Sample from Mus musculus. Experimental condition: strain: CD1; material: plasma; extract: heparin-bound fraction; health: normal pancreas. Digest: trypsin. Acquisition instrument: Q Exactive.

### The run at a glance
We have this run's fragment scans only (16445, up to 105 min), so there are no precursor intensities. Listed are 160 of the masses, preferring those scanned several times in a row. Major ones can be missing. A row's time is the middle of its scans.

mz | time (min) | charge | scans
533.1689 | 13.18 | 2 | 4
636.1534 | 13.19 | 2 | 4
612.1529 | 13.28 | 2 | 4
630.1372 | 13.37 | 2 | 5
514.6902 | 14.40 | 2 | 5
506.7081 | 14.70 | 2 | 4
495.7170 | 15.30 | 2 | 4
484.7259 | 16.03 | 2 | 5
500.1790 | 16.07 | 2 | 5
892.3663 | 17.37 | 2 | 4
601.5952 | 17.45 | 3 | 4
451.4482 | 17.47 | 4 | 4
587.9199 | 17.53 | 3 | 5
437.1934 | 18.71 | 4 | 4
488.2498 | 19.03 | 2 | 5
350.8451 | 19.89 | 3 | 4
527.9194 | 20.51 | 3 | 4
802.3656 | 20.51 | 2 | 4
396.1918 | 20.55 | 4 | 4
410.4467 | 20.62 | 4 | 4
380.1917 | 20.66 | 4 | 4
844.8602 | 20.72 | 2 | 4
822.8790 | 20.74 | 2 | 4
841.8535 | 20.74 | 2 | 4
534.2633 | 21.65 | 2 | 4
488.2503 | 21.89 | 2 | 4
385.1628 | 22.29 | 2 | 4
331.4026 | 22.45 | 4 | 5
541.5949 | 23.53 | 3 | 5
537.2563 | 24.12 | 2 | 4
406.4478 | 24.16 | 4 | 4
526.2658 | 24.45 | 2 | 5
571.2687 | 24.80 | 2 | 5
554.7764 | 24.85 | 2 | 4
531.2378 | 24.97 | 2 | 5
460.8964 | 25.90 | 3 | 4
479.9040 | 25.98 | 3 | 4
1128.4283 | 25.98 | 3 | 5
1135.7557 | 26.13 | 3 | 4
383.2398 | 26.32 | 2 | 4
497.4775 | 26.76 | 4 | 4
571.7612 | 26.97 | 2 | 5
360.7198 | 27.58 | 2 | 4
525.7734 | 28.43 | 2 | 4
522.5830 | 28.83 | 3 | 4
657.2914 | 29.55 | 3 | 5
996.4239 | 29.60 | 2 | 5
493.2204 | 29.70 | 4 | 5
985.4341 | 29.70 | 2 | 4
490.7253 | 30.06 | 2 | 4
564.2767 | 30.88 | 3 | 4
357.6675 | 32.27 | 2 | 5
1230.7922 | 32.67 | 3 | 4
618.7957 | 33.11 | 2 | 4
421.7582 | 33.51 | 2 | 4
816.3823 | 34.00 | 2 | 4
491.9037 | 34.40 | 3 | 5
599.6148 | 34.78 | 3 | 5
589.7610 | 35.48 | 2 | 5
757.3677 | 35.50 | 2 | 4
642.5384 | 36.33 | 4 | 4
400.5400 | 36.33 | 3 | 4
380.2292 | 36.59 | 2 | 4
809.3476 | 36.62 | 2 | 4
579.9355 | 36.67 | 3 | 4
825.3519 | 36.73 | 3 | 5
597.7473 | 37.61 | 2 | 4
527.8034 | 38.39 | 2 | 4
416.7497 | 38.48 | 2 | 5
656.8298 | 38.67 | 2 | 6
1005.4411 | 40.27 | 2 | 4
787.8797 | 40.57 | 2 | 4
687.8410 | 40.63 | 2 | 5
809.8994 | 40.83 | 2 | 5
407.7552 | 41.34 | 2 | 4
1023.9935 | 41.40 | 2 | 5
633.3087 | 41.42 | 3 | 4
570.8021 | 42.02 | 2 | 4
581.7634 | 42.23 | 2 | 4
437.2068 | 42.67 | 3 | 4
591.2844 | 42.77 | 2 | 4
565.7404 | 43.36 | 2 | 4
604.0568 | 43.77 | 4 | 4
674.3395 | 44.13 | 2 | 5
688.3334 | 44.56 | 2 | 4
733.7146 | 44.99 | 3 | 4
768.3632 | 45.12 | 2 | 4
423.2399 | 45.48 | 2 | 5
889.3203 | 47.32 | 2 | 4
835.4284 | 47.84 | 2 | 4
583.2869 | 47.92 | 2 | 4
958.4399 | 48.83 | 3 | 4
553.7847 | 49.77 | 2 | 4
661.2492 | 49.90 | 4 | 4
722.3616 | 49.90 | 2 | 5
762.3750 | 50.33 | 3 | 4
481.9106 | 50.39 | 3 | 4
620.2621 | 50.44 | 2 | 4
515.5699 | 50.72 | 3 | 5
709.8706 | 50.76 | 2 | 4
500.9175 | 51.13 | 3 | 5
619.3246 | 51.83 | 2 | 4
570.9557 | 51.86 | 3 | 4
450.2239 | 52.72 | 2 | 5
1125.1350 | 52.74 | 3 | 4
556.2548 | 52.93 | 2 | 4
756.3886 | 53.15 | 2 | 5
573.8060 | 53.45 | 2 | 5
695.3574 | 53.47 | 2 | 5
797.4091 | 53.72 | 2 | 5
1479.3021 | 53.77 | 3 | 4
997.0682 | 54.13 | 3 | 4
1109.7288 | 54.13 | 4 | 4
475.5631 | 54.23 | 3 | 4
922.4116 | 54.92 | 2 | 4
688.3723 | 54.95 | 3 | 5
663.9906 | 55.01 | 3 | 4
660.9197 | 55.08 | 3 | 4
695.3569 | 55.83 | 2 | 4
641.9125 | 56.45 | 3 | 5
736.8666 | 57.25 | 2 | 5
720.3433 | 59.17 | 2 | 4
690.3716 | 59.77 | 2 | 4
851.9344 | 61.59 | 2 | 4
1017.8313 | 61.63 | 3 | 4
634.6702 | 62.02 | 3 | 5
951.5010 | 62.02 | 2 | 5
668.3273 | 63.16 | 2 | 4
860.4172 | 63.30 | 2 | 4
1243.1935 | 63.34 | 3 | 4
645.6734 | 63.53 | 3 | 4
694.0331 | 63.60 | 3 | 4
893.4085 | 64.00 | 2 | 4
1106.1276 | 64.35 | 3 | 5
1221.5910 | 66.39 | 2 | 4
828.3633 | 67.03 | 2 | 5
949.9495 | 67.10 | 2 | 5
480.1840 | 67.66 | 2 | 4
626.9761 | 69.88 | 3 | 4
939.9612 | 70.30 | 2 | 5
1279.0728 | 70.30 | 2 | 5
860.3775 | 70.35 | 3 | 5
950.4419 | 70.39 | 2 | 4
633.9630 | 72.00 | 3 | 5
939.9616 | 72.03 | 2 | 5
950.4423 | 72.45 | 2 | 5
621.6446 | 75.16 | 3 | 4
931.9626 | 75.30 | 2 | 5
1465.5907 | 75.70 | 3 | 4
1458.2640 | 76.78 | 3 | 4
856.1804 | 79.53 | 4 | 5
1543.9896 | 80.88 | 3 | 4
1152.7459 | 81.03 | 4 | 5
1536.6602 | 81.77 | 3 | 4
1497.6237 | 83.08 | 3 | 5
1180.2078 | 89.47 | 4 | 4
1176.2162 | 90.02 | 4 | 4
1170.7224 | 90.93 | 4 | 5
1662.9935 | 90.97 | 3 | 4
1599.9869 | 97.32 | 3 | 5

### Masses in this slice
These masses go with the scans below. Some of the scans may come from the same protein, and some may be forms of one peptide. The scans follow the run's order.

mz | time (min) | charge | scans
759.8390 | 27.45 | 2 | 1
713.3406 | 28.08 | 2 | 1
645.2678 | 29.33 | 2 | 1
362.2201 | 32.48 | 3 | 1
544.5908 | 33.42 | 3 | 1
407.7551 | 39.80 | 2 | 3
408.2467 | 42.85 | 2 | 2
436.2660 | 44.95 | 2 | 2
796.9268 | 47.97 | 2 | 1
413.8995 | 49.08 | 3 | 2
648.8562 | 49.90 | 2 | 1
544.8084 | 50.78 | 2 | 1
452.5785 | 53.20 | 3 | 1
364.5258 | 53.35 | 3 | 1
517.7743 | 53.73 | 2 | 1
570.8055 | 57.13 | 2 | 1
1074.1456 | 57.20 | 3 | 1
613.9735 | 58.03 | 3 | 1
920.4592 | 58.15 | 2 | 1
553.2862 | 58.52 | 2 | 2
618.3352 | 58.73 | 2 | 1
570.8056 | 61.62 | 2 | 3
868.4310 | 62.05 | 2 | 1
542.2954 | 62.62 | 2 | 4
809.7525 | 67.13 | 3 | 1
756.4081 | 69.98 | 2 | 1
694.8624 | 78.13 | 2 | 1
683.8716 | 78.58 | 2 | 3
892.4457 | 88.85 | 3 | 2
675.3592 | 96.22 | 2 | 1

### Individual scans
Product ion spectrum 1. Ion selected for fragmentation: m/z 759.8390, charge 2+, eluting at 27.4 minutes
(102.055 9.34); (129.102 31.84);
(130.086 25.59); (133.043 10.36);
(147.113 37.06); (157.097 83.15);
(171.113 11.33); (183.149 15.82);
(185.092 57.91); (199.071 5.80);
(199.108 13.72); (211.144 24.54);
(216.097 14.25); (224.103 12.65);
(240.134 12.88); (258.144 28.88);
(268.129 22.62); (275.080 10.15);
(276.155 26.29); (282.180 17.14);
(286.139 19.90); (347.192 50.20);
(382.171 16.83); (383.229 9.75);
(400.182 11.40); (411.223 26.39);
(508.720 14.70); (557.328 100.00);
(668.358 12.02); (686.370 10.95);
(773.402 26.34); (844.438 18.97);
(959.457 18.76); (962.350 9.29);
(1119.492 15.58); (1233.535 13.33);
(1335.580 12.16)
Call: SPTNC[+57.0215]DASEPLAEK
ID confidence: 99%
Source protein: Histidine-rich glycoprotein (Hrg, Q9ESB3)
Fragment matches: 147.113 = y(1)+; 276.155 = y(2)+; 347.192 = y(3)+; 557.328 = y(5)+; 686.370 = y(6)+; 773.402 = y(7)+; 844.438 = y(8)+; 959.457 = y(9)+; 1119.492 = y(10)+; 1233.535 = y(11)+; 185.092 = b(2)+; 286.139 = b(3)+; 400.182 = b(4)+; 962.350 = b(9)+; 129.102 = y(1)-H2O+; 130.086 = y(1)-NH3+; 668.358 = y(6)-H2O+; 268.129 = b(3)-H2O+; 382.171 = b(4)-H2O+; 157.097 = a(2)+; 258.144 = a(3)+; 171.113 = internal PT-CO; 183.149 = internal PL-CO; 199.108 = internal PT; 211.144 = internal PL; 216.097 = internal TN; 275.080 = internal NC[+57.0215]; 282.180 = internal PLA; 411.223 = internal EPLA; 102.055 = imm E; 133.043 = imm C(cam)

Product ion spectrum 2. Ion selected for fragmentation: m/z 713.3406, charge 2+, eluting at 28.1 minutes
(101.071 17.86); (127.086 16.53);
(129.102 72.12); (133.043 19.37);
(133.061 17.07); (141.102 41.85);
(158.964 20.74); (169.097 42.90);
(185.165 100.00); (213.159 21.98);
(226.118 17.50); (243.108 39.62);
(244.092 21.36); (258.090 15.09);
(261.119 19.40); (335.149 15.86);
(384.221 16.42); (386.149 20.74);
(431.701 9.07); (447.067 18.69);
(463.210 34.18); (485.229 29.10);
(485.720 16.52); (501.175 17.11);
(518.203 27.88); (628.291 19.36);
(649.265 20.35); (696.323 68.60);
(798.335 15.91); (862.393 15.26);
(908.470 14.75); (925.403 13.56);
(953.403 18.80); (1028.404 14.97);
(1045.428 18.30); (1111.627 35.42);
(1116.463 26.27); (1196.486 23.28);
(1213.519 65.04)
Call: VLPAC[+57.0215]RPNPC[+57.0215]QN
ID confidence: 99%
Source protein: Factor VII-activating protease (Habp2, Q8K0D2)
Fragment matches: 133.061 = y(1)+; 261.119 = y(2)+; 518.203 = y(4)+; 1045.428 = y(8)+; 1116.463 = y(9)+; 1213.519 = y(10)+; 213.159 = b(2)+; 908.470 = b(8)+; 243.108 = y(2)-H2O+; 244.092 = y(2)-NH3+; 501.175 = y(4)-NH3+; 1028.404 = y(8)-NH3+; 1196.486 = y(10)-NH3+; 185.165 = a(2)+; 386.149 = internal PC[+57.0215]Q; 485.229 = internal PAC[+57.0215]R; 696.323 = internal PAC[+57.0215]RPN; 101.071 = imm Q; 133.043 = imm C(cam)

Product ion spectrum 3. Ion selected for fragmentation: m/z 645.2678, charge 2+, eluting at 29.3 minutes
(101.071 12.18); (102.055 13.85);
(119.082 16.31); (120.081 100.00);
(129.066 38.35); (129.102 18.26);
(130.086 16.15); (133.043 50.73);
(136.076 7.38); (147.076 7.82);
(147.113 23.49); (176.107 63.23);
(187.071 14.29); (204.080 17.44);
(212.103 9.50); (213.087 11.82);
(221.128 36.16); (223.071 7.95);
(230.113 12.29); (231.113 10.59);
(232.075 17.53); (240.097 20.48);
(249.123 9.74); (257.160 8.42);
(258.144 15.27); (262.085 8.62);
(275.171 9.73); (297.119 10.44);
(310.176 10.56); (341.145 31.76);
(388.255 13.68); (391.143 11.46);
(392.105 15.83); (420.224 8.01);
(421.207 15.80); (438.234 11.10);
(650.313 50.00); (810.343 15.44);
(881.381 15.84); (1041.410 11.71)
Call: FTC[+57.0215]AC[+57.0215]PDQYK
ID confidence: 99%
Source protein: Factor VII-activating protease (Habp2, Q8K0D2)
Fragment matches: 147.113 = y(1)+; 310.176 = y(2)+; 438.234 = y(3)+; 650.313 = y(5)+; 810.343 = y(6)+; 881.381 = y(7)+; 1041.410 = y(8)+; 249.123 = b(2)+; 129.102 = y(1)-H2O+; 130.086 = y(1)-NH3+; 420.224 = y(3)-H2O+; 421.207 = y(3)-NH3+; 231.113 = b(2)-H2O+; 391.143 = b(3)-H2O+; 221.128 = a(2)+; 204.080 = internal C[+57.0215]A-CO; 213.087 = internal PD; 232.075 = internal C[+57.0215]A; 262.085 = internal TC[+57.0215]; 341.145 = internal PDQ; 392.105 = internal C[+57.0215]AC[+57.0215]; 101.071 = imm Q; 120.081 = imm F; 133.043 = imm C(cam); 136.076 = imm Y

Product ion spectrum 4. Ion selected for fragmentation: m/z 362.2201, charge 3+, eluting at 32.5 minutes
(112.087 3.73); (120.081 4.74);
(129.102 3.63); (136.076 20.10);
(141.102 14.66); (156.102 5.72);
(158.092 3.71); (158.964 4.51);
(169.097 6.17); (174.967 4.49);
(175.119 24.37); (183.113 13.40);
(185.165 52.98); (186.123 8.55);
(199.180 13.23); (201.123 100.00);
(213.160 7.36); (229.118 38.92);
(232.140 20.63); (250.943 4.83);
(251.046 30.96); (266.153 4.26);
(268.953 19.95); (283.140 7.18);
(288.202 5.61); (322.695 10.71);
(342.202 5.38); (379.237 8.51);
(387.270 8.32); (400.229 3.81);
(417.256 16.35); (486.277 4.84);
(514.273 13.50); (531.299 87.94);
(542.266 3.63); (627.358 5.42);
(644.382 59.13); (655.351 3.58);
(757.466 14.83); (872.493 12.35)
Call: VLDLINK[+57.0215]GR
ID confidence: 90%
Source protein: Histidine-rich glycoprotein (Hrg, Q9ESB3)
Fragment matches: 175.119 = y(1)+; 232.140 = y(2)+; 417.256 = y(3)+; 531.299 = y(4)+; 266.153 = y(4)++; 644.382 = y(5)+; 322.695 = y(5)++; 757.466 = y(6)+; 379.237 = y(6)++; 872.493 = y(7)+; 213.160 = b(2)+; 158.092 = y(1)-NH3+; 400.229 = y(3)-NH3+; 514.273 = y(4)-NH3+; 627.358 = y(5)-NH3+; 185.165 = a(2)+; 201.123 = internal LD-CO; 229.118 = internal LD; 342.202 = internal LDL; 112.087 = imm R-NH3

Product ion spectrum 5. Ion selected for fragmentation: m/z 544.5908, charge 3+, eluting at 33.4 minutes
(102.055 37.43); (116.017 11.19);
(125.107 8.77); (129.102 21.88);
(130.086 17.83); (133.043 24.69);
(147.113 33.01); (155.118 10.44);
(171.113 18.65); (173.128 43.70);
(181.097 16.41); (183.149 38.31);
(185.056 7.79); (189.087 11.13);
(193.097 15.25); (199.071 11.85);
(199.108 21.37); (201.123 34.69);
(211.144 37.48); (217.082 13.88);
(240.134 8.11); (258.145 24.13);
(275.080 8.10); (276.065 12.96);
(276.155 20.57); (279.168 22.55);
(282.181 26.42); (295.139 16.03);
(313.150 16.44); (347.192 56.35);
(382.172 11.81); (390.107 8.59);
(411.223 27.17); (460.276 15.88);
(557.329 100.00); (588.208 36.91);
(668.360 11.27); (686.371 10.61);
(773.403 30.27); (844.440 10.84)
Against scan 1, this peptide measures about 113.09 Da heavier. Recurring here: that scan's y(1)+, y(2)+, y(3)+, y(5)+, y(6)+, y(7)+ and y(8)+.
Call: LSPTNC[+57.0215]DASEPLAEK
ID confidence: 99%
Source protein: Histidine-rich glycoprotein (Hrg, Q9ESB3)
Fragment matches: 147.113 = y(1)+; 276.155 = y(2)+; 347.192 = y(3)+; 460.276 = y(4)+; 557.329 = y(5)+; 279.168 = y(5)++; 686.371 = y(6)+; 773.403 = y(7)+; 844.440 = y(8)+; 201.123 = b(2)+; 129.102 = y(1)-H2O+; 130.086 = y(1)-NH3+; 258.145 = y(2)-H2O+; 668.360 = y(6)-H2O+; 173.128 = a(2)+; 171.113 = internal PT-CO; 181.097 = internal PT-H2O; 183.149 = internal PL-CO; 189.087 = internal SE-CO; 199.071 = internal SE-H2O; 199.108 = internal PT; 211.144 = internal PL; 217.082 = internal SE; 275.080 = internal NC[+57.0215]; 276.065 = internal C[+57.0215]D; 282.181 = internal PLA; 295.139 = internal PTN-H2O; 313.150 = internal PTN; 390.107 = internal NC[+57.0215]D; 411.223 = internal EPLA; 588.208 = internal PTNC[+57.0215]D; 102.055 = imm E; 133.043 = imm C(cam)

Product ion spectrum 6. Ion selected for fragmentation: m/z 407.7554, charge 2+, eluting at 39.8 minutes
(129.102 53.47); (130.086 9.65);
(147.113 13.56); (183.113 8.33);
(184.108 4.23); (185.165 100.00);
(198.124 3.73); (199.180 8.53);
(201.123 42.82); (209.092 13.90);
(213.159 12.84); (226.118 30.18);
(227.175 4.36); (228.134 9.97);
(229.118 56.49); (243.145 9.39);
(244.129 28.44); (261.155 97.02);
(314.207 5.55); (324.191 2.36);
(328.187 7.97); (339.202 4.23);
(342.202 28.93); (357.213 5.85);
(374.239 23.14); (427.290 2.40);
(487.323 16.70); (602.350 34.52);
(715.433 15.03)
Compared with scan 4, this peptide measures about 270.14 Da lighter. Recurring here: scan 4's b(2)+. Moved by the same mass: scan 4's y(3)+ to 147.113 (y(1)+ here), y(4)+ to 261.155 (y(2)+ here), y(5)+ to 374.239 (y(3)+ here), y(6)+ to 487.323 (y(4)+ here), y(7)+ to 602.350 (y(5)+ here).
Call: VLDLINK
ID confidence: 99%
Source protein: Histidine-rich glycoprotein (Hrg, Q9ESB3) (or a close relative)
Fragment matches: 147.113 = y(1)+; 261.155 = y(2)+; 374.239 = y(3)+; 487.323 = y(4)+; 602.350 = y(5)+; 715.433 = y(6)+; 213.159 = b(2)+; 328.187 = b(3)+; 129.102 = y(1)-H2O+; 130.086 = y(1)-NH3+; 243.145 = y(2)-H2O+; 244.129 = y(2)-NH3+; 357.213 = y(3)-NH3+; 185.165 = a(2)+; 199.180 = internal LI-CO; 201.123 = internal LD-CO; 227.175 = internal LI; 228.134 = internal IN; 229.118 = internal LD; 342.202 = internal LDL

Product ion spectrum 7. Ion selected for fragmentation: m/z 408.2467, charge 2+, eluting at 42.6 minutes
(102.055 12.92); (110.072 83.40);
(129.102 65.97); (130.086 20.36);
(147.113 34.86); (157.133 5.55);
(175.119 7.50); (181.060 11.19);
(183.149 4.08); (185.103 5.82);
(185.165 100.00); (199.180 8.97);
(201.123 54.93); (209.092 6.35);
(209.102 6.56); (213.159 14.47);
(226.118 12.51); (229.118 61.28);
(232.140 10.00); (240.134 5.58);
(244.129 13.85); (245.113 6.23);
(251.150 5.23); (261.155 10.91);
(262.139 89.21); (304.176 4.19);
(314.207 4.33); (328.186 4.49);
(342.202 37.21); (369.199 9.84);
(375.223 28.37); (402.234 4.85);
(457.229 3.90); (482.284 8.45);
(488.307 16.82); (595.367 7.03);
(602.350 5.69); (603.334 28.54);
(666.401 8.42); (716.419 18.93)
Against scan 6, this peptide measures about 0.98 Da heavier. Shared peaks include that scan's b(2)+, b(3)+ and y(1)+. Moved by the same mass: scan 6's y(2)+ to 262.139, y(3)+ to 375.223, y(4)+ to 488.307, y(5)+ to 603.334, y(6)+ to 716.419.
Call: VLDLIN[+0.9840]K
ID confidence: 99%
Source protein: Histidine-rich glycoprotein (Hrg, Q9ESB3) (or a close relative)
Fragment matches: 147.113 = y(1)+; 262.139 = y(2)+; 375.223 = y(3)+; 488.307 = y(4)+; 603.334 = y(5)+; 716.419 = y(6)+; 213.159 = b(2)+; 328.186 = b(3)+; 129.102 = y(1)-H2O+; 130.086 = y(1)-NH3+; 244.129 = y(2)-H2O+; 245.113 = y(2)-NH3+; 185.165 = a(2)+; 201.123 = internal LD-CO; 229.118 = internal LD; 342.202 = internal LDL; 457.229 = internal DLIN[+0.9840]

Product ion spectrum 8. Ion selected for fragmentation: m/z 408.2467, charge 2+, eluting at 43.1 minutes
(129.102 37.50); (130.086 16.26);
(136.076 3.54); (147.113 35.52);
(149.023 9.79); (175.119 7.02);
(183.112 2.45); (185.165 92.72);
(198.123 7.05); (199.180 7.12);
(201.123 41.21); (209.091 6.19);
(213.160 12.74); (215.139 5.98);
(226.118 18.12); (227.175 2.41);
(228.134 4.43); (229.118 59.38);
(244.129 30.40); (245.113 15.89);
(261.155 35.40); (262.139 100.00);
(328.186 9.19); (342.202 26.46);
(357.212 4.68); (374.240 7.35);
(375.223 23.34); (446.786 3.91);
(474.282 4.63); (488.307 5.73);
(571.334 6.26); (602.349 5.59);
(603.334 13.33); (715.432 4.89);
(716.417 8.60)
The same precursor as scan 7. Recurring here: scan 7's b(2)+, b(3)+, y(1)+, y(2)+, y(3)+, y(4)+, y(5)+ and y(6)+.
Call: VLDLIN[+0.9840]K
ID confidence: 98%
Source protein: Histidine-rich glycoprotein (Hrg, Q9ESB3) (or a close relative)
Fragment matches: 147.113 = y(1)+; 262.139 = y(2)+; 375.223 = y(3)+; 488.307 = y(4)+; 603.334 = y(5)+; 716.417 = y(6)+; 213.160 = b(2)+; 328.186 = b(3)+; 129.102 = y(1)-H2O+; 130.086 = y(1)-NH3+; 244.129 = y(2)-H2O+; 245.113 = y(2)-NH3+; 357.212 = y(3)-H2O+; 185.165 = a(2)+; 199.180 = internal LI-CO; 201.123 = internal LD-CO; 227.175 = internal LI; 229.118 = internal LD; 342.202 = internal LDL

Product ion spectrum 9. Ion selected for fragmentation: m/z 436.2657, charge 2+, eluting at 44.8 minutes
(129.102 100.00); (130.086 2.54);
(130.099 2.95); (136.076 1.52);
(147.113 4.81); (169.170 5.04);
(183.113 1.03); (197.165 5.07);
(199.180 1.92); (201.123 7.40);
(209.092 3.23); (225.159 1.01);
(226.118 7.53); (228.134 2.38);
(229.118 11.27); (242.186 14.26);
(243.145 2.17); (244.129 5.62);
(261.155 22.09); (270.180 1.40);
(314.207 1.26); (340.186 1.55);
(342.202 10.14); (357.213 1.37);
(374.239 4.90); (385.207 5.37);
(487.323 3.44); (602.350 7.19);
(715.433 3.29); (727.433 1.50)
Against scan 6, this peptide measures about 57.02 Da heavier. Recurring here: that scan's y(1)+, y(2)+, y(3)+, y(4)+, y(5)+ and y(6)+. Shifted by that mass: that scan's b(2)+ to 270.180, b(3)+ to 385.207.
Call: [+57.0215]-VLDLINK
ID confidence: 90%
Source protein: Histidine-rich glycoprotein (Hrg, Q9ESB3) (or a close relative)
Fragment matches: 147.113 = y(1)+; 261.155 = y(2)+; 374.239 = y(3)+; 487.323 = y(4)+; 602.350 = y(5)+; 715.433 = y(6)+; 270.180 = b(2)+; 385.207 = b(3)+; 130.086 = y(1)-NH3+; 243.145 = y(2)-H2O+; 244.129 = y(2)-NH3+; 129.102 = a(1)+; 242.186 = a(2)+; 357.213 = a(3)+; 201.123 = internal LD-CO; 228.134 = internal IN; 229.118 = internal LD; 342.202 = internal LDL

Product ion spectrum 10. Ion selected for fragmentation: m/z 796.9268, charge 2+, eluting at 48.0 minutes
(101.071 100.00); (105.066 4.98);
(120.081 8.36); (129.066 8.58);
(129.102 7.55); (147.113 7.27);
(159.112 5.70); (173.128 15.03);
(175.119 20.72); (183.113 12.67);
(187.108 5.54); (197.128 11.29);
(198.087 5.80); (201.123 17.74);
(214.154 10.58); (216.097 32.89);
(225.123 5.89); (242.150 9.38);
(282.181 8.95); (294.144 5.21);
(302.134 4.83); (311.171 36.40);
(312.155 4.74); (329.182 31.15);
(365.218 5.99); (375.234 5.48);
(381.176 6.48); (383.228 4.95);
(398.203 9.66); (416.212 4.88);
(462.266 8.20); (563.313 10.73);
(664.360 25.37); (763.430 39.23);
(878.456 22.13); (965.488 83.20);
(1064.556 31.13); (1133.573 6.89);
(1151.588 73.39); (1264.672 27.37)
Call: LSQLSVSDVTTSSLR
ID confidence: 99%
Source protein: Tenascin XB (Tnxb, A0A5F8MPH8)
Fragment matches: 175.119 = y(1)+; 375.234 = y(3)+; 462.266 = y(4)+; 563.313 = y(5)+; 664.360 = y(6)+; 763.430 = y(7)+; 878.456 = y(8)+; 965.488 = y(9)+; 1064.556 = y(10)+; 1151.588 = y(11)+; 1264.672 = y(12)+; 201.123 = b(2)+; 329.182 = b(3)+; 1133.573 = y(11)-H2O+; 183.113 = b(2)-H2O+; 311.171 = b(3)-H2O+; 312.155 = b(3)-NH3+; 173.128 = a(2)+; 159.112 = internal SV-CO; 187.108 = internal SV; 198.087 = internal SQ-H2O; 214.154 = internal QL-CO; 216.097 = internal SQ; 242.150 = internal QL; 302.134 = internal VSD; 416.212 = internal SQLS; 101.071 = imm Q

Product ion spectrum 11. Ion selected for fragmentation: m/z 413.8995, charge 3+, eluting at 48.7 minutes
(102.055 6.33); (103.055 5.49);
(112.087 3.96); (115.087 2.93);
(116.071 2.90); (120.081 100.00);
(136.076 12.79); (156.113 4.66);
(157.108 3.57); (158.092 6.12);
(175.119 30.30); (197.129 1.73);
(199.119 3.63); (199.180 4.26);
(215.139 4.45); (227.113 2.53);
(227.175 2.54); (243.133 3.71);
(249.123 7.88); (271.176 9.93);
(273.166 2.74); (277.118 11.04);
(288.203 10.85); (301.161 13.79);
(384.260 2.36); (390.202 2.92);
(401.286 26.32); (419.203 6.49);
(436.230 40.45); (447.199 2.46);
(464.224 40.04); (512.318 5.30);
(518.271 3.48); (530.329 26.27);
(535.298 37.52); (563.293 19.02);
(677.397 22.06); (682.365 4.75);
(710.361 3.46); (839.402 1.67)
Call: RSGYVFELLR
ID confidence: 99%
Source protein: Histidine-rich glycoprotein (Hrg, Q9ESB3)
Fragment matches: 175.119 = y(1)+; 288.203 = y(2)+; 401.286 = y(3)+; 530.329 = y(4)+; 677.397 = y(5)+; 301.161 = b(3)+; 464.224 = b(4)+; 563.293 = b(5)+; 710.361 = b(6)+; 839.402 = b(7)+; 157.108 = y(1)-H2O+; 158.092 = y(1)-NH3+; 271.176 = y(2)-NH3+; 384.260 = y(3)-NH3+; 512.318 = y(4)-H2O+; 227.113 = b(2)-NH3+; 447.199 = b(4)-NH3+; 273.166 = a(3)+; 436.230 = a(4)+; 535.298 = a(5)+; 682.365 = a(6)+; 199.180 = internal LL-CO; 215.139 = internal EL-CO; 227.175 = internal LL; 243.133 = internal EL; 249.123 = internal FE-CO; 277.118 = internal FE; 390.202 = internal FEL; 102.055 = imm E; 112.087 = imm R-NH3; 120.081 = imm F; 136.076 = imm Y

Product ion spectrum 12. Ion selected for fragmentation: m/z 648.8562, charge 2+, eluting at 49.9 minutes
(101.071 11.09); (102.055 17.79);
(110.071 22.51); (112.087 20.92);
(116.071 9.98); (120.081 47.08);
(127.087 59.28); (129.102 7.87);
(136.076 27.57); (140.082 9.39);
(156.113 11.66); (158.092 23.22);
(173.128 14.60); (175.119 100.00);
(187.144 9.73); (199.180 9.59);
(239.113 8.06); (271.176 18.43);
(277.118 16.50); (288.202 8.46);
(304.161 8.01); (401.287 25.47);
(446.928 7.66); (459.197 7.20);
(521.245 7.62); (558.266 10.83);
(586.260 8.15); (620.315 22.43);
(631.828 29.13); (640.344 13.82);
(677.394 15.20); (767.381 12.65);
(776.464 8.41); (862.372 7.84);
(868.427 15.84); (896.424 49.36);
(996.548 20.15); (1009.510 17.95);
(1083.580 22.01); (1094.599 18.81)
Relative to scan 11, the neutral mass is about 57.02 Da heavier. Shared peaks include that scan's y(1)+, y(2)+, y(3)+ and y(5)+. Moved by the same mass: that scan's b(4)+ to 521.245, b(5)+ to 620.315, b(6)+ to 767.381, b(7)+ to 896.424.
Call: [+57.0215]-RSGYVFELLR
ID confidence: 85%
Source protein: Histidine-rich glycoprotein (Hrg, Q9ESB3)
Fragment matches: 175.119 = y(1)+; 288.202 = y(2)+; 401.287 = y(3)+; 677.394 = y(5)+; 776.464 = y(6)+; 996.548 = y(8)+; 1083.580 = y(9)+; 521.245 = b(4)+; 620.315 = b(5)+; 767.381 = b(6)+; 896.424 = b(7)+; 1009.510 = b(8)+; 158.092 = y(1)-NH3+; 271.176 = y(2)-NH3+; 868.427 = a(7)+; 640.344 = precursor-NH3++; 277.118 = internal FE; 102.055 = imm E; 112.087 = imm R-NH3; 120.081 = imm F; 136.076 = imm Y

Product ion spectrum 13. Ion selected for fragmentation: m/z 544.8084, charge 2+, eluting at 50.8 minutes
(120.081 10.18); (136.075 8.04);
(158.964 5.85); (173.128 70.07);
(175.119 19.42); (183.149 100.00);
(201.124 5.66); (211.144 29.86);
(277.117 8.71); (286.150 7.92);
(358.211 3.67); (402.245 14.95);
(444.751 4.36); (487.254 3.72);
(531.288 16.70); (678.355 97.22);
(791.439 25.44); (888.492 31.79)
Call: SLPIFEVQR
ID confidence: 99%
Source protein: Plasma protease C1 inhibitor (Serping1, P97290)
Fragment matches: 175.119 = y(1)+; 402.245 = y(3)+; 531.288 = y(4)+; 678.355 = y(5)+; 791.439 = y(6)+; 888.492 = y(7)+; 444.751 = y(7)++; 201.124 = b(2)+; 286.150 = y(2)-NH3+; 173.128 = a(2)+; 183.149 = internal LP-CO; 211.144 = internal LP; 277.117 = internal FE; 358.211 = internal PIF; 487.254 = internal PIFE; 120.081 = imm F

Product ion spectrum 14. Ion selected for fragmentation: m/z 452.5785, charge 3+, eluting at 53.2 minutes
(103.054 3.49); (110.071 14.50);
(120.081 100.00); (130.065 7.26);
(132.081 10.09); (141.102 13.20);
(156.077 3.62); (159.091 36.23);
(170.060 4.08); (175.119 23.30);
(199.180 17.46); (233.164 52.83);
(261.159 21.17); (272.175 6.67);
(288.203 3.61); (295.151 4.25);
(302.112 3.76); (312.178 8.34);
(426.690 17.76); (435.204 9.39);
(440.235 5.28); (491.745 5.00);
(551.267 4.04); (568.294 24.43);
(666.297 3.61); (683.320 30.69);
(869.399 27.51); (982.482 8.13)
Call: LFLLWDQQHR
ID confidence: 99%
Source protein: Plasma protease C1 inhibitor (Serping1, P97290)
Fragment matches: 175.119 = y(1)+; 312.178 = y(2)+; 440.235 = y(3)+; 568.294 = y(4)+; 683.320 = y(5)+; 869.399 = y(6)+; 435.204 = y(6)++; 982.482 = y(7)+; 491.745 = y(7)++; 261.159 = b(2)+; 295.151 = y(2)-NH3+; 551.267 = y(4)-NH3+; 666.297 = y(5)-NH3+; 426.690 = y(6)-NH3++; 233.164 = a(2)+; 302.112 = internal WD; 110.071 = imm H; 120.081 = imm F; 159.091 = imm W

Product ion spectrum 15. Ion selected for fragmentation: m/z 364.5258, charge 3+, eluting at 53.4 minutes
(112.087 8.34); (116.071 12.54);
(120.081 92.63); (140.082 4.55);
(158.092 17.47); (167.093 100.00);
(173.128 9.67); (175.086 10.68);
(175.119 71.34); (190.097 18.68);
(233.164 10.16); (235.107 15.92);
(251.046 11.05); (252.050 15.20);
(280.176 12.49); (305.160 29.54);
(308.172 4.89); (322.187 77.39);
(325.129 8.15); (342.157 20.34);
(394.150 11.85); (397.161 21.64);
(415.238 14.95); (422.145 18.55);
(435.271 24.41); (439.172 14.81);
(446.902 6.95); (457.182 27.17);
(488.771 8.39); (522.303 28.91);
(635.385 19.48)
Call: DFH[+57.0215]ISLFR
ID confidence: 90%
Source protein: Complement C2 (C2, P21180)
Fragment matches: 175.119 = y(1)+; 322.187 = y(2)+; 435.271 = y(3)+; 522.303 = y(4)+; 635.385 = y(5)+; 415.238 = y(6)++; 488.771 = y(7)++; 457.182 = b(3)+; 158.092 = y(1)-NH3+; 305.160 = y(2)-NH3+; 439.172 = b(3)-H2O+; 235.107 = a(2)+; 280.176 = internal H[+57.0215]I-CO; 308.172 = internal H[+57.0215]I; 342.157 = internal FH[+57.0215]; 112.087 = imm R-NH3; 120.081 = imm F

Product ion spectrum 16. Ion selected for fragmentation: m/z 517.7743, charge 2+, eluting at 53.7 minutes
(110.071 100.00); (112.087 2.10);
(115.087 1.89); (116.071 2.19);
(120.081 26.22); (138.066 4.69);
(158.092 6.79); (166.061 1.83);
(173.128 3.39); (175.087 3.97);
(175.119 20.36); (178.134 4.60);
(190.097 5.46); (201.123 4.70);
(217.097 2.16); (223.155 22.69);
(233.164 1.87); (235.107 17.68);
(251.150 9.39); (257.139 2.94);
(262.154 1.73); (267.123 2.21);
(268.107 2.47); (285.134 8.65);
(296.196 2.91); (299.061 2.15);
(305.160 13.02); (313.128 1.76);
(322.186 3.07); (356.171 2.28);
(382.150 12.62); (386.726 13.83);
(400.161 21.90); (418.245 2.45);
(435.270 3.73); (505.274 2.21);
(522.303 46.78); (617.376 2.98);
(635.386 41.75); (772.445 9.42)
Compared with scan 15, the neutral mass is about 57.02 Da lighter. Shared peaks include scan 15's y(1)+, y(2)+, y(3)+, y(4)+ and y(5)+. Shifted by that mass, divided by the ion's charge: scan 15's b(3)+ to 400.161, y(6)++ to 386.726.
Call: DFHISLFR
ID confidence: 99%
Source protein: Complement C2 (C2, P21180)
Fragment matches: 175.119 = y(1)+; 322.186 = y(2)+; 435.270 = y(3)+; 522.303 = y(4)+; 635.386 = y(5)+; 772.445 = y(6)+; 386.726 = y(6)++; 400.161 = b(3)+; 158.092 = y(1)-NH3+; 305.160 = y(2)-NH3+; 418.245 = y(3)-NH3+; 505.274 = y(4)-NH3+; 617.376 = y(5)-H2O+; 382.150 = b(3)-H2O+; 235.107 = a(2)+; 173.128 = internal IS-CO; 201.123 = internal IS; 223.155 = internal HI-CO; 251.150 = internal HI; 257.139 = internal FH-CO; 285.134 = internal FH; 110.071 = imm H; 112.087 = imm R-NH3; 120.081 = imm F

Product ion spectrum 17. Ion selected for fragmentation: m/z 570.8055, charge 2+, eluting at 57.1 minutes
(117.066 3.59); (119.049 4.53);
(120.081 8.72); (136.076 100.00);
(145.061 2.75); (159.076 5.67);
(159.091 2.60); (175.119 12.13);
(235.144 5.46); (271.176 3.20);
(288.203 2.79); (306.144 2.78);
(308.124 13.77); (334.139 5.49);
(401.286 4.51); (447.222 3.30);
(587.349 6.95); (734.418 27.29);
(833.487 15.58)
Compared with scan 11, this peptide measures about 99.08 Da lighter. Shared peaks include scan 11's y(1)+, y(2)+ and y(3)+.
Call: SGYVFE[+57.0215]LLR
ID confidence: 90%
Source protein: Histidine-rich glycoprotein (Hrg, Q9ESB3)
Fragment matches: 175.119 = y(1)+; 288.203 = y(2)+; 401.286 = y(3)+; 587.349 = y(4)+; 734.418 = y(5)+; 833.487 = y(6)+; 145.061 = b(2)+; 308.124 = b(3)+; 271.176 = y(2)-NH3+; 117.066 = a(2)+; 306.144 = internal FE[+57.0215]-CO; 334.139 = internal FE[+57.0215]; 447.222 = internal FE[+57.0215]L; 120.081 = imm F; 136.076 = imm Y

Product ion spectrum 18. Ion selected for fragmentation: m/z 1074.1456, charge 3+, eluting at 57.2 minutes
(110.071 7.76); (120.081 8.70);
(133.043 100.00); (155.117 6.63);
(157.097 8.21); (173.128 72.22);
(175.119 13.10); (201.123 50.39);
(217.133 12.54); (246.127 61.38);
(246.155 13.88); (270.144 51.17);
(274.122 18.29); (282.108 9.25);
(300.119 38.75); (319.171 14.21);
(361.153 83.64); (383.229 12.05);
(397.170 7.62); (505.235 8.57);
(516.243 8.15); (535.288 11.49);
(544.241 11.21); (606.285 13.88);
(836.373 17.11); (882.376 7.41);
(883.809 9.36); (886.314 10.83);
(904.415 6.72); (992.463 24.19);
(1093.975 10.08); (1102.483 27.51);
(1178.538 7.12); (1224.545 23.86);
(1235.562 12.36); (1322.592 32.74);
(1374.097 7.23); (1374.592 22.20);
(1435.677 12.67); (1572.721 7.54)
Call: TVC[+57.0215]LPSDPFPSGTEC[+57.0215]HISGWGVTETGEGSR
ID confidence: 99%
Source protein: Factor VII-activating protease (Habp2, Q8K0D2)
Fragment matches: 175.119 = y(1)+; 319.171 = y(3)+; 505.235 = y(5)+; 606.285 = y(6)+; 836.373 = y(8)+; 992.463 = y(10)+; 1178.538 = y(11)+; 1235.562 = y(12)+; 1322.592 = y(13)+; 1435.677 = y(14)+; 1102.483 = y(21)++; 1224.545 = y(23)++; 1374.097 = y(26)++; 201.123 = b(2)+; 361.153 = b(3)+; 1093.975 = y(21)-NH3++; 173.128 = a(2)+; 157.097 = internal GV; 246.127 = internal C[+57.0215]L-CO; 274.122 = internal C[+57.0215]L; 282.108 = internal PSD-H2O; 300.119 = internal PSD; 397.170 = internal PSDP; 544.241 = internal PSDPF; 110.071 = imm H; 120.081 = imm F; 133.043 = imm C(cam); 1374.592 = y(26)++ isotope

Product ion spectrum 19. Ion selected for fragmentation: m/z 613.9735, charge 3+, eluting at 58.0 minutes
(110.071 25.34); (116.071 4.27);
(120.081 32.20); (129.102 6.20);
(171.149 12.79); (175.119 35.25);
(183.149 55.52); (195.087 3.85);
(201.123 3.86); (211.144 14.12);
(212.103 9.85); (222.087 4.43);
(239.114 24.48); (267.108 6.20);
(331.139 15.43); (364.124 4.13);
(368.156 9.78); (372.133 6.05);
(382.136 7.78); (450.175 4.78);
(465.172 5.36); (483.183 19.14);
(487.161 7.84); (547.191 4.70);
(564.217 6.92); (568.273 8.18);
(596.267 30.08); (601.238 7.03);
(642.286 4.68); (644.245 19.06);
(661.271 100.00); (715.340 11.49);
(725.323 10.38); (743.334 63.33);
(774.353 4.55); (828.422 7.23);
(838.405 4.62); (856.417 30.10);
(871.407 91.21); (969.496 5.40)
Call: THEDLFIIPIPNC[+57.0215]DR
ID confidence: 99%
Source protein: Insulin-like growth factor-binding protein 4 (Igfbp4, P47879)
Fragment matches: 175.119 = y(1)+; 450.175 = y(3)+; 564.217 = y(4)+; 661.271 = y(5)+; 331.139 = y(5)++; 774.353 = y(6)+; 871.407 = y(7)+; 239.114 = b(2)+; 368.156 = b(3)+; 483.183 = b(4)+; 596.267 = b(5)+; 743.334 = b(6)+; 856.417 = b(7)+; 969.496 = b(8)+; 547.191 = y(4)-NH3+; 644.245 = y(5)-NH3+; 465.172 = b(4)-H2O+; 725.323 = b(6)-H2O+; 838.405 = b(7)-H2O+; 568.273 = a(5)+; 715.340 = a(6)+; 828.422 = a(7)+; 183.149 = internal IP-CO; 211.144 = internal IP; 212.103 = internal PN; 267.108 = internal HE; 364.124 = internal HED-H2O; 372.133 = internal PNC[+57.0215]; 382.136 = internal HED; 487.161 = internal PNC[+57.0215]D; 110.071 = imm H; 120.081 = imm F

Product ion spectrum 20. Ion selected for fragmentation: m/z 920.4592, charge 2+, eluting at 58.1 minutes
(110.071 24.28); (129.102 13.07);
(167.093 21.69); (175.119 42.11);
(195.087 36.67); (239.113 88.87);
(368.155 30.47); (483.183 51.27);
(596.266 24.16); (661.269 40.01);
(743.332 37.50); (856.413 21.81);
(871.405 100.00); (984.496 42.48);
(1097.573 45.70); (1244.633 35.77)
Same neutral mass as scan 19, in a different charge state and at about the same time. The peaks in common include that scan's b(3)+, b(4)+, b(5)+, b(6)+, b(7)+, y(1)+, y(5)+ and y(7)+.
Call: THEDLFIIPIPNC[+57.0215]DR
ID confidence: 99%
Source protein: Insulin-like growth factor-binding protein 4 (Igfbp4, P47879)
Fragment matches: 175.119 = y(1)+; 661.269 = y(5)+; 871.405 = y(7)+; 984.496 = y(8)+; 1097.573 = y(9)+; 1244.633 = y(10)+; 239.113 = b(2)+; 368.155 = b(3)+; 483.183 = b(4)+; 596.266 = b(5)+; 743.332 = b(6)+; 856.413 = b(7)+; 110.071 = imm H

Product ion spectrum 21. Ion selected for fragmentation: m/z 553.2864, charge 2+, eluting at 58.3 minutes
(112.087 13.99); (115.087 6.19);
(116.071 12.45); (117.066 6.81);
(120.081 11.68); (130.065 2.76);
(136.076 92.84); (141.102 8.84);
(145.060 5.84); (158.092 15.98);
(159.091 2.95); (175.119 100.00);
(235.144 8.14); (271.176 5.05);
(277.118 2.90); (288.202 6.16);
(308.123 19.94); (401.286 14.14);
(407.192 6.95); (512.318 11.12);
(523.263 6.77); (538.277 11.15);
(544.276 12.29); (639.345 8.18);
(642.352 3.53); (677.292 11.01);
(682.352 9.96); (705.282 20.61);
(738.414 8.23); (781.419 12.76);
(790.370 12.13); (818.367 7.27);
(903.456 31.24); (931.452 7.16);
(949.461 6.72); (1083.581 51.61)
Relative to scan 17, this peptide measures about 35.04 Da lighter. The peaks in common include that scan's b(2)+, b(3)+, y(1)+, y(2)+ and y(3)+.
Call: SGYVFELLR + a sodium ion in place of a proton (+21.982 Da) (site open)
ID confidence: 90%
Source protein: Histidine-rich glycoprotein (Hrg, Q9ESB3)
Fragment matches: 175.119 = y(1)+; 288.202 = y(2)+; 401.286 = y(3)+; 145.060 = b(2)+; 308.123 = b(3)+; 407.192 = b(4)+; 705.282 = b(6)+; 818.367 = b(7)+; 931.452 = b(8)+; 158.092 = y(1)-NH3+; 271.176 = y(2)-NH3+; 682.352 = y(5)-NH3+; 781.419 = y(6)-NH3+; 117.066 = a(2)+; 677.292 = a(6)+; 790.370 = a(7)+; 903.456 = a(8)+; 544.276 = precursor-H2O++; 112.087 = imm R-NH3; 120.081 = imm F; 136.076 = imm Y

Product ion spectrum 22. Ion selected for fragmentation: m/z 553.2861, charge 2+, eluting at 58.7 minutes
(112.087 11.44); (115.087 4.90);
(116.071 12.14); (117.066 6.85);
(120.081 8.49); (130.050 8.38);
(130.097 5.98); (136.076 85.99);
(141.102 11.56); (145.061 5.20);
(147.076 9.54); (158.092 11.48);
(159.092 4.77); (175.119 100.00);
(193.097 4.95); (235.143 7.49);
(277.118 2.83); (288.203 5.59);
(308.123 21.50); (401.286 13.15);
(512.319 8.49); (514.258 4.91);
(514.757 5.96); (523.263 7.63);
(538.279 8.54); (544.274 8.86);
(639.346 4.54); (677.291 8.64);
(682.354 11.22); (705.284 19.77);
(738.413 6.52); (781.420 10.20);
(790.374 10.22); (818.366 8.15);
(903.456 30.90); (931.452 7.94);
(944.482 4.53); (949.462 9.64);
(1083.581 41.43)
The same precursor as scan 21 and at about the same time. The peaks in common include scan 21's b(2)+, b(3)+, b(6)+, b(7)+, b(8)+, y(1)+, y(2)+ and y(3)+.
Call: SGYVFELLR and a sodium ion in place of a proton (+21.982 Da), position not fixed by the fragments
ID confidence: 90%
Source protein: Histidine-rich glycoprotein (Hrg, Q9ESB3)
Fragment matches: 175.119 = y(1)+; 288.203 = y(2)+; 401.286 = y(3)+; 145.061 = b(2)+; 308.123 = b(3)+; 705.284 = b(6)+; 818.366 = b(7)+; 931.452 = b(8)+; 158.092 = y(1)-NH3+; 682.354 = y(5)-NH3+; 781.420 = y(6)-NH3+; 944.482 = y(7)-NH3+; 117.066 = a(2)+; 677.291 = a(6)+; 790.374 = a(7)+; 903.456 = a(8)+; 544.274 = precursor-H2O++; 112.087 = imm R-NH3; 120.081 = imm F; 136.076 = imm Y

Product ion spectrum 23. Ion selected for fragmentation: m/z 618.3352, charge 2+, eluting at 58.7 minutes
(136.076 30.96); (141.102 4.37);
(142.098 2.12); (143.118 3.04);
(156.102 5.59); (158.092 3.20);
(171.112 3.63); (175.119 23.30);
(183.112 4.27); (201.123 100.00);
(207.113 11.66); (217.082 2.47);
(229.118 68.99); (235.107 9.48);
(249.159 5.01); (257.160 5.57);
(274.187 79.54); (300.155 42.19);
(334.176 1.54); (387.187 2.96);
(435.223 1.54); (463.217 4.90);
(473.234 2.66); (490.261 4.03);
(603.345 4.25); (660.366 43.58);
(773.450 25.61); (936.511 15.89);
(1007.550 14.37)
Call: DIAYLGITDVR
ID confidence: 99%
Source protein: Mannose-binding protein C (Mbl2, P41317)
Fragment matches: 175.119 = y(1)+; 274.187 = y(2)+; 490.261 = y(4)+; 603.345 = y(5)+; 660.366 = y(6)+; 773.450 = y(7)+; 936.511 = y(8)+; 1007.550 = y(9)+; 229.118 = b(2)+; 300.155 = b(3)+; 463.217 = b(4)+; 158.092 = y(1)-NH3+; 257.160 = y(2)-NH3+; 473.234 = y(4)-NH3+; 201.123 = a(2)+; 435.223 = a(4)+; 143.118 = internal LG-CO; 171.112 = internal LG; 207.113 = internal AY-CO; 217.082 = internal TD; 235.107 = internal AY; 334.176 = internal YLG; 387.187 = internal GITD; 136.076 = imm Y

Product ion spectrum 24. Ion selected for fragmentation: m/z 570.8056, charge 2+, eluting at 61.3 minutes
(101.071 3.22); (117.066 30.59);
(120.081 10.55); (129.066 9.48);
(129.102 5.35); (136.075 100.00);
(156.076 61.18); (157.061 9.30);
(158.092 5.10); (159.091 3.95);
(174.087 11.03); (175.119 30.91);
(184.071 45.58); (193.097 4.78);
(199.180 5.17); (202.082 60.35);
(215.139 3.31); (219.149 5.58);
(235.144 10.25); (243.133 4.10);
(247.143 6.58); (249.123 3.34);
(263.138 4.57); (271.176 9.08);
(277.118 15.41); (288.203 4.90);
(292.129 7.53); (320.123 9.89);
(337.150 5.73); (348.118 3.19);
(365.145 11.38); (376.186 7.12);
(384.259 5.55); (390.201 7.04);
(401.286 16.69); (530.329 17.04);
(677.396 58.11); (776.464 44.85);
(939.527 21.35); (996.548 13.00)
Same precursor as scan 17, but 4 min later. A modification may sit on another residue here, which would move the fragments between the two sites. Shared peaks include scan 17's y(1)+, y(2)+ and y(3)+.
Call: [+57.0215]-SGYVFELLR
ID confidence: 90%
Source protein: Histidine-rich glycoprotein (Hrg, Q9ESB3)
Fragment matches: 175.119 = y(1)+; 288.203 = y(2)+; 401.286 = y(3)+; 530.329 = y(4)+; 677.396 = y(5)+; 776.464 = y(6)+; 939.527 = y(7)+; 996.548 = y(8)+; 202.082 = b(2)+; 365.145 = b(3)+; 158.092 = y(1)-NH3+; 271.176 = y(2)-NH3+; 384.259 = y(3)-NH3+; 184.071 = b(2)-H2O+; 117.066 = a(1)+; 174.087 = a(2)+; 337.150 = a(3)+; 215.139 = internal EL-CO; 219.149 = internal VF-CO; 235.144 = internal YV-CO; 243.133 = internal EL; 247.143 = internal VF; 249.123 = internal FE-CO; 263.138 = internal YV; 277.118 = internal FE; 376.186 = internal VFE; 390.201 = internal FEL; 120.081 = imm F; 136.075 = imm Y

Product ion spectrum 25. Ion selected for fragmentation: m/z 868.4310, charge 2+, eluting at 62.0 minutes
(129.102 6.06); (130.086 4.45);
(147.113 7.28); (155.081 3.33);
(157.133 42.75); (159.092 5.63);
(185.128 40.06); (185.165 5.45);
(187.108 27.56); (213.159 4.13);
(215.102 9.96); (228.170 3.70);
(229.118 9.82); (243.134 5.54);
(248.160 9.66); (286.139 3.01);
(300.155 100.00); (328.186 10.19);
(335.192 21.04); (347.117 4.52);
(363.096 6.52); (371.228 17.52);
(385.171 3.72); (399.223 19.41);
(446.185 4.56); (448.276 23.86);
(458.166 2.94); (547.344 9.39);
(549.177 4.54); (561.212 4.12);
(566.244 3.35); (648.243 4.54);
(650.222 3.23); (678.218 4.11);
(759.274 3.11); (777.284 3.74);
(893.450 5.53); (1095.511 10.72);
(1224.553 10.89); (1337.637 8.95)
Call: ALDVIESDC[+57.0215]WVLSTK
ID confidence: 99%
Source protein: Histidine-rich glycoprotein (Hrg, Q9ESB3)
Fragment matches: 147.113 = y(1)+; 248.160 = y(2)+; 335.192 = y(3)+; 448.276 = y(4)+; 547.344 = y(5)+; 893.450 = y(7)+; 1095.511 = y(9)+; 1224.553 = y(10)+; 1337.637 = y(11)+; 185.128 = b(2)+; 300.155 = b(3)+; 399.223 = b(4)+; 129.102 = y(1)-H2O+; 130.086 = y(1)-NH3+; 157.133 = a(2)+; 371.228 = a(4)+; 185.165 = internal VI-CO; 187.108 = internal DV-CO; 213.159 = internal VI; 215.102 = internal DV; 229.118 = internal LD; 243.134 = internal IE; 328.186 = internal LDV; 347.117 = internal C[+57.0215]W; 363.096 = internal SDC[+57.0215]; 446.185 = internal C[+57.0215]WV; 549.177 = internal SDC[+57.0215]W; 561.212 = internal DC[+57.0215]WV; 159.092 = imm W

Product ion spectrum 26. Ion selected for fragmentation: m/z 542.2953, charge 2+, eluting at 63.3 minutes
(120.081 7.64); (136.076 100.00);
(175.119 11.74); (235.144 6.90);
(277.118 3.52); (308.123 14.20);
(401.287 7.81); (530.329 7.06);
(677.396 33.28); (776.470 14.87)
Compared with scan 17, the neutral mass is about 57.02 Da lighter. Shared peaks include that scan's b(3)+, y(1)+ and y(3)+. Moved by the same mass: scan 17's y(4)+ to 530.329, y(5)+ to 677.396, y(6)+ to 776.470.
Call: SGYVFELLR
ID confidence: 99%
Source protein: Histidine-rich glycoprotein (Hrg, Q9ESB3)
Fragment matches: 175.119 = y(1)+; 401.287 = y(3)+; 530.329 = y(4)+; 677.396 = y(5)+; 776.470 = y(6)+; 308.123 = b(3)+; 277.118 = internal FE; 120.081 = imm F; 136.076 = imm Y

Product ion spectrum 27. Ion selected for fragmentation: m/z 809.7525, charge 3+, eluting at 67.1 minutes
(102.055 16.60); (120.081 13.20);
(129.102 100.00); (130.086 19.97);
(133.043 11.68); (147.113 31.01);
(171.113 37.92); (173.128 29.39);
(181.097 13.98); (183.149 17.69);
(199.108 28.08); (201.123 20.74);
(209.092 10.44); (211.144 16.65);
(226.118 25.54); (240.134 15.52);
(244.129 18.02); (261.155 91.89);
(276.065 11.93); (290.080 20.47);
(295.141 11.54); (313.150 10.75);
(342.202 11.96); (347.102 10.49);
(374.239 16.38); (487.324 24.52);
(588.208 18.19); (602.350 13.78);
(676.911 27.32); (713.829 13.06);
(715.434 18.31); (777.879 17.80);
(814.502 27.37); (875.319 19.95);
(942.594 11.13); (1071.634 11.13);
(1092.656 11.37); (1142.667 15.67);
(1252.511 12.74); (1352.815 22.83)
Relative to scan 5, the neutral mass is about 795.49 Da heavier. The peaks in common include scan 5's b(2)+ and y(1)+. Moved by the same mass, divided by the ion's charge: scan 5's y(2)+ to 1071.634 (y(9)+ here), y(3)+ to 1142.667 (y(10)+ here), y(5)+ to 1352.815 (y(12)+ here), y(5)++ to 676.911 (y(12)++ here).
Call: LSPTNC[+57.0215]DASEPLAEKVLDLINK
ID confidence: 99%
Source protein: Histidine-rich glycoprotein (Hrg, Q9ESB3)
Fragment matches: 147.113 = y(1)+; 261.155 = y(2)+; 374.239 = y(3)+; 487.324 = y(4)+; 602.350 = y(5)+; 715.434 = y(6)+; 814.502 = y(7)+; 942.594 = y(8)+; 1071.634 = y(9)+; 1142.667 = y(10)+; 1352.815 = y(12)+; 676.911 = y(12)++; 201.123 = b(2)+; 129.102 = y(1)-H2O+; 130.086 = y(1)-NH3+; 244.129 = y(2)-NH3+; 173.128 = a(2)+; 171.113 = internal PT-CO; 181.097 = internal PT-H2O; 183.149 = internal PL-CO; 199.108 = internal PT; 211.144 = internal PL; 276.065 = internal C[+57.0215]D; 295.141 = internal PTN-H2O; 313.150 = internal PTN; 342.202 = internal LDL; 347.102 = internal C[+57.0215]DA; 588.208 = internal PTNC[+57.0215]D; 102.055 = imm E; 133.043 = imm C(cam)

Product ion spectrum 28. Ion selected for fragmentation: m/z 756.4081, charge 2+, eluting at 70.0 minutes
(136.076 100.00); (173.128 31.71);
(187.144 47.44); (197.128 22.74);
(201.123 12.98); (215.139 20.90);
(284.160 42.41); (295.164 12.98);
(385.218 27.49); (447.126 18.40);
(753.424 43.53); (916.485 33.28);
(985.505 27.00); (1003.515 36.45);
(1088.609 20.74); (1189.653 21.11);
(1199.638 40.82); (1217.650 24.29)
Call: DLRPGTLYSLTLY
ID confidence: 90%
Source protein: Tenascin XB (Tnxb, A0A5F8MPH8)
Fragment matches: 295.164 = y(2)+; 385.218 = b(3)+; 753.424 = b(7)+; 916.485 = b(8)+; 1003.515 = b(9)+; 1217.650 = b(11)+; 985.505 = b(9)-H2O+; 1199.638 = b(11)-H2O+; 201.123 = a(2)+; 1189.653 = a(11)+; 187.144 = internal TL-CO; 197.128 = internal TL-H2O; 215.139 = internal TL; 136.076 = imm Y

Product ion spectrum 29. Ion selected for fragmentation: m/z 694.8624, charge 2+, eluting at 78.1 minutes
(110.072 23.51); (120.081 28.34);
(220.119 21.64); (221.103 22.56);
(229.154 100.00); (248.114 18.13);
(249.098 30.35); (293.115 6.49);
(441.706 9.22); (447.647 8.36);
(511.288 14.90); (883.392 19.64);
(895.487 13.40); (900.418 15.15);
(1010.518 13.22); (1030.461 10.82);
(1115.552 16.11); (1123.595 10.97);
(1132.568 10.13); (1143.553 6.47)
Call: QHLDGVLDFLPL with a sodium ion in place of a proton (+21.982 Da); the site is not settled
ID confidence: 40%
Source protein: Complement C2 (C2, P21180), if the peptide is right
Fragment matches: 229.154 = y(2)+; 895.487 = y(8)+; 1010.518 = y(9)+; 1123.595 = y(10)+; 900.418 = b(8)+; 248.114 = b(2)-H2O+; 249.098 = b(2)-NH3+; 883.392 = b(8)-NH3+; 441.706 = b(8)-H2O++; 1030.461 = b(9)-NH3+; 1143.553 = b(10)-NH3+; 110.072 = imm H; 120.081 = imm F

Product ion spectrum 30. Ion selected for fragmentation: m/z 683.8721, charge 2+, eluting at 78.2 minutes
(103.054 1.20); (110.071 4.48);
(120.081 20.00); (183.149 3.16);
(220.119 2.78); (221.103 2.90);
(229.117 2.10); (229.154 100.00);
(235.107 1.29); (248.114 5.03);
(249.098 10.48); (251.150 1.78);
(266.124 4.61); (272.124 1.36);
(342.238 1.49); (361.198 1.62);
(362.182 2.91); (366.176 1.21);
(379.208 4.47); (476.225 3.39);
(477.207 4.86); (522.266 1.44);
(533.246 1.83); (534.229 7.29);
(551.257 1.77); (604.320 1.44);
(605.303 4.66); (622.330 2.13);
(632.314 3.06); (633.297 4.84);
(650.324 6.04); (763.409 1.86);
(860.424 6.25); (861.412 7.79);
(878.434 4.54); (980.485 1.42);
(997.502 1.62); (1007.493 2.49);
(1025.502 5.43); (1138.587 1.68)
Call: QHLDGVLDFLPL
ID confidence: 99%
Source protein: Complement C2 (C2, P21180)
Fragment matches: 229.154 = y(2)+; 342.238 = y(3)+; 266.124 = b(2)+; 379.208 = b(3)+; 551.257 = b(5)+; 650.324 = b(6)+; 763.409 = b(7)+; 878.434 = b(8)+; 1025.502 = b(9)+; 1138.587 = b(10)+; 248.114 = b(2)-H2O+; 249.098 = b(2)-NH3+; 361.198 = b(3)-H2O+; 362.182 = b(3)-NH3+; 476.225 = b(4)-H2O+; 477.207 = b(4)-NH3+; 533.246 = b(5)-H2O+; 534.229 = b(5)-NH3+; 632.314 = b(6)-H2O+; 633.297 = b(6)-NH3+; 860.424 = b(8)-H2O+; 861.412 = b(8)-NH3+; 1007.493 = b(9)-H2O+; 622.330 = a(6)+; 997.502 = a(9)+; 229.117 = internal LD; 251.150 = internal HL; 272.124 = internal DGV; 366.176 = internal HLD; 110.071 = imm H; 120.081 = imm F

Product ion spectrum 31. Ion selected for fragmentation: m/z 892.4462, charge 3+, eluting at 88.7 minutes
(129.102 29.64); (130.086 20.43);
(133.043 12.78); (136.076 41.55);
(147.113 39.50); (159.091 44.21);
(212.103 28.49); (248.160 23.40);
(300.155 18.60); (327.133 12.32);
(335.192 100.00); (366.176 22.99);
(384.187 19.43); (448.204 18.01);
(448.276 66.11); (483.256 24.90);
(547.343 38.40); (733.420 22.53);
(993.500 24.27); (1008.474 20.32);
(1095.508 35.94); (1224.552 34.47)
Relative to scan 25, the neutral mass is about 939.47 Da heavier. The peaks in common include that scan's y(1)+, y(2)+, y(3)+, y(4)+, y(5)+, y(9)+ and y(10)+.
Call: AGTATVYYLALDVIESDC[+57.0215]WVLSTK
ID confidence: 90%
Source protein: Histidine-rich glycoprotein (Hrg, Q9ESB3)
Fragment matches: 147.113 = y(1)+; 248.160 = y(2)+; 335.192 = y(3)+; 448.276 = y(4)+; 547.343 = y(5)+; 733.420 = y(6)+; 1008.474 = y(8)+; 1095.508 = y(9)+; 1224.552 = y(10)+; 129.102 = y(1)-H2O+; 130.086 = y(1)-NH3+; 212.103 = b(3)-H2O+; 384.187 = b(5)-H2O+; 483.256 = b(6)-H2O+; 993.500 = b(10)-H2O+; 300.155 = internal ALD; 327.133 = internal YY; 133.043 = imm C(cam); 136.076 = imm Y; 159.091 = imm W

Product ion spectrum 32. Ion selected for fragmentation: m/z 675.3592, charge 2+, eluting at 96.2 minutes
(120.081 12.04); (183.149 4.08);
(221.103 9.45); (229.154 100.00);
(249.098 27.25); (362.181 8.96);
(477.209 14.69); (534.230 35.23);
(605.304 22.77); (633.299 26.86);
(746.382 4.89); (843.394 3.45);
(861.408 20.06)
Compared with scan 30, this peptide measures about 17.03 Da lighter. Recurring here: that scan's y(2)+. Shifted by that mass: scan 30's b(2)+ to 249.098, b(3)+ to 362.181, b(5)+ to 534.230, b(6)+ to 633.299, b(7)+ to 746.382.
Call: [-17.0265]-QHLDGVLDFLPL
ID confidence: 99%
Source protein: Complement C2 (C2, P21180)
Fragment matches: 229.154 = y(2)+; 249.098 = b(2)+; 362.181 = b(3)+; 477.209 = b(4)+; 534.230 = b(5)+; 633.299 = b(6)+; 746.382 = b(7)+; 861.408 = b(8)+; 843.394 = b(8)-H2O+; 221.103 = a(2)+; 605.304 = a(6)+; 120.081 = imm F

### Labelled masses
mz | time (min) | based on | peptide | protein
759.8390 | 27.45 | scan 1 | SPTNC[+57.0215]DASEPLAEK | Hrg
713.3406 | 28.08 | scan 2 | VLPAC[+57.0215]RPNPC[+57.0215]QN | Habp2
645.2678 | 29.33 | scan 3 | FTC[+57.0215]AC[+57.0215]PDQYK | Habp2
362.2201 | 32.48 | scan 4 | VLDLINK[+57.0215]GR | Hrg
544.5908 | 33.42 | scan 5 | LSPTNC[+57.0215]DASEPLAEK | Hrg
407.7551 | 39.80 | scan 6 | VLDLINK | Hrg (or a close relative)
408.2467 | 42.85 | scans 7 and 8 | VLDLIN[+0.9840]K | Hrg (or a close relative)
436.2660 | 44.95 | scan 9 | [+57.0215]-VLDLINK | Hrg (or a close relative)
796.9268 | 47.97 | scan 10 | LSQLSVSDVTTSSLR | Tnxb
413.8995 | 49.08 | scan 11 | RSGYVFELLR | Hrg
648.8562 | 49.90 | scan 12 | [+57.0215]-RSGYVFELLR | Hrg
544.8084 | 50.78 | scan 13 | SLPIFEVQR | Serping1
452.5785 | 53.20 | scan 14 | LFLLWDQQHR | Serping1
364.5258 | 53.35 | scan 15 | DFH[+57.0215]ISLFR | C2
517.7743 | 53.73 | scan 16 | DFHISLFR | C2
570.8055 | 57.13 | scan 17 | SGYVFE[+57.0215]LLR | Hrg
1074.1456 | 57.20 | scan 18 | TVC[+57.0215]LPSDPFPSGTEC[+57.0215]HISGWGVTETGEGSR | Habp2
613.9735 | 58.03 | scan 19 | THEDLFIIPIPNC[+57.0215]DR | Igfbp4
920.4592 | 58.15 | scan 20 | THEDLFIIPIPNC[+57.0215]DR | Igfbp4
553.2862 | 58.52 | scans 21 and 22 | SGYVFELLR, carrying a sodium ion in place of a proton (+21.982 Da) at an undetermined site | Hrg
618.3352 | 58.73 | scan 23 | DIAYLGITDVR | Mbl2
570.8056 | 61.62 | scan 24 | [+57.0215]-SGYVFELLR | Hrg
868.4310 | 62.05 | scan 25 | ALDVIESDC[+57.0215]WVLSTK | Hrg
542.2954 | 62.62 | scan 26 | SGYVFELLR | Hrg
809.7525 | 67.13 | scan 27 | LSPTNC[+57.0215]DASEPLAEKVLDLINK | Hrg
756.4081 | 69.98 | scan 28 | DLRPGTLYSLTLY | Tnxb
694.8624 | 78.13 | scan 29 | QHLDGVLDFLPL and a sodium ion in place of a proton (+21.982 Da), position not fixed by the fragments (only a guess) | C2, if the peptide is right
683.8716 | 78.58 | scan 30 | QHLDGVLDFLPL | C2
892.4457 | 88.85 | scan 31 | AGTATVYYLALDVIESDC[+57.0215]WVLSTK | Hrg
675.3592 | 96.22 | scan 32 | [-17.0265]-QHLDGVLDFLPL | C2

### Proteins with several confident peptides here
- Scans 1, 4, 5, 6, 7, 8, 9, 11, 12, 17, 21, 22, 24, 25, 26, 27 and 31: 9 peptides of Histidine-rich glycoprotein (Hrg, Q9ESB3). These scans cover residues 19-52 and 61-84 of its 525 residues. 1 of the peptides could also come from a close relative.
- Scans 2, 3 and 18: 3 peptides of Factor VII-activating protease (Habp2, Q8K0D2). These scans cover residues 148-159, 172-181 and 431-460 of its 558 residues.
- Scans 10 and 28: 2 peptides of Tenascin XB (Tnxb, A0A5F8MPH8). These scans cover residues 3770-3784 and 3834-3846 of its 4356 residues.
- Scans 13 and 14: 2 peptides of Plasma protease C1 inhibitor (Serping1, P97290). These scans cover residues 471-479 and 482-491 of its 504 residues.
- Scans 15, 16, 30 and 32: 2 peptides of Complement C2 (C2, P21180). These scans cover residues 735-742 and 749-760 of its 760 residues. Scan 29 may belong here too.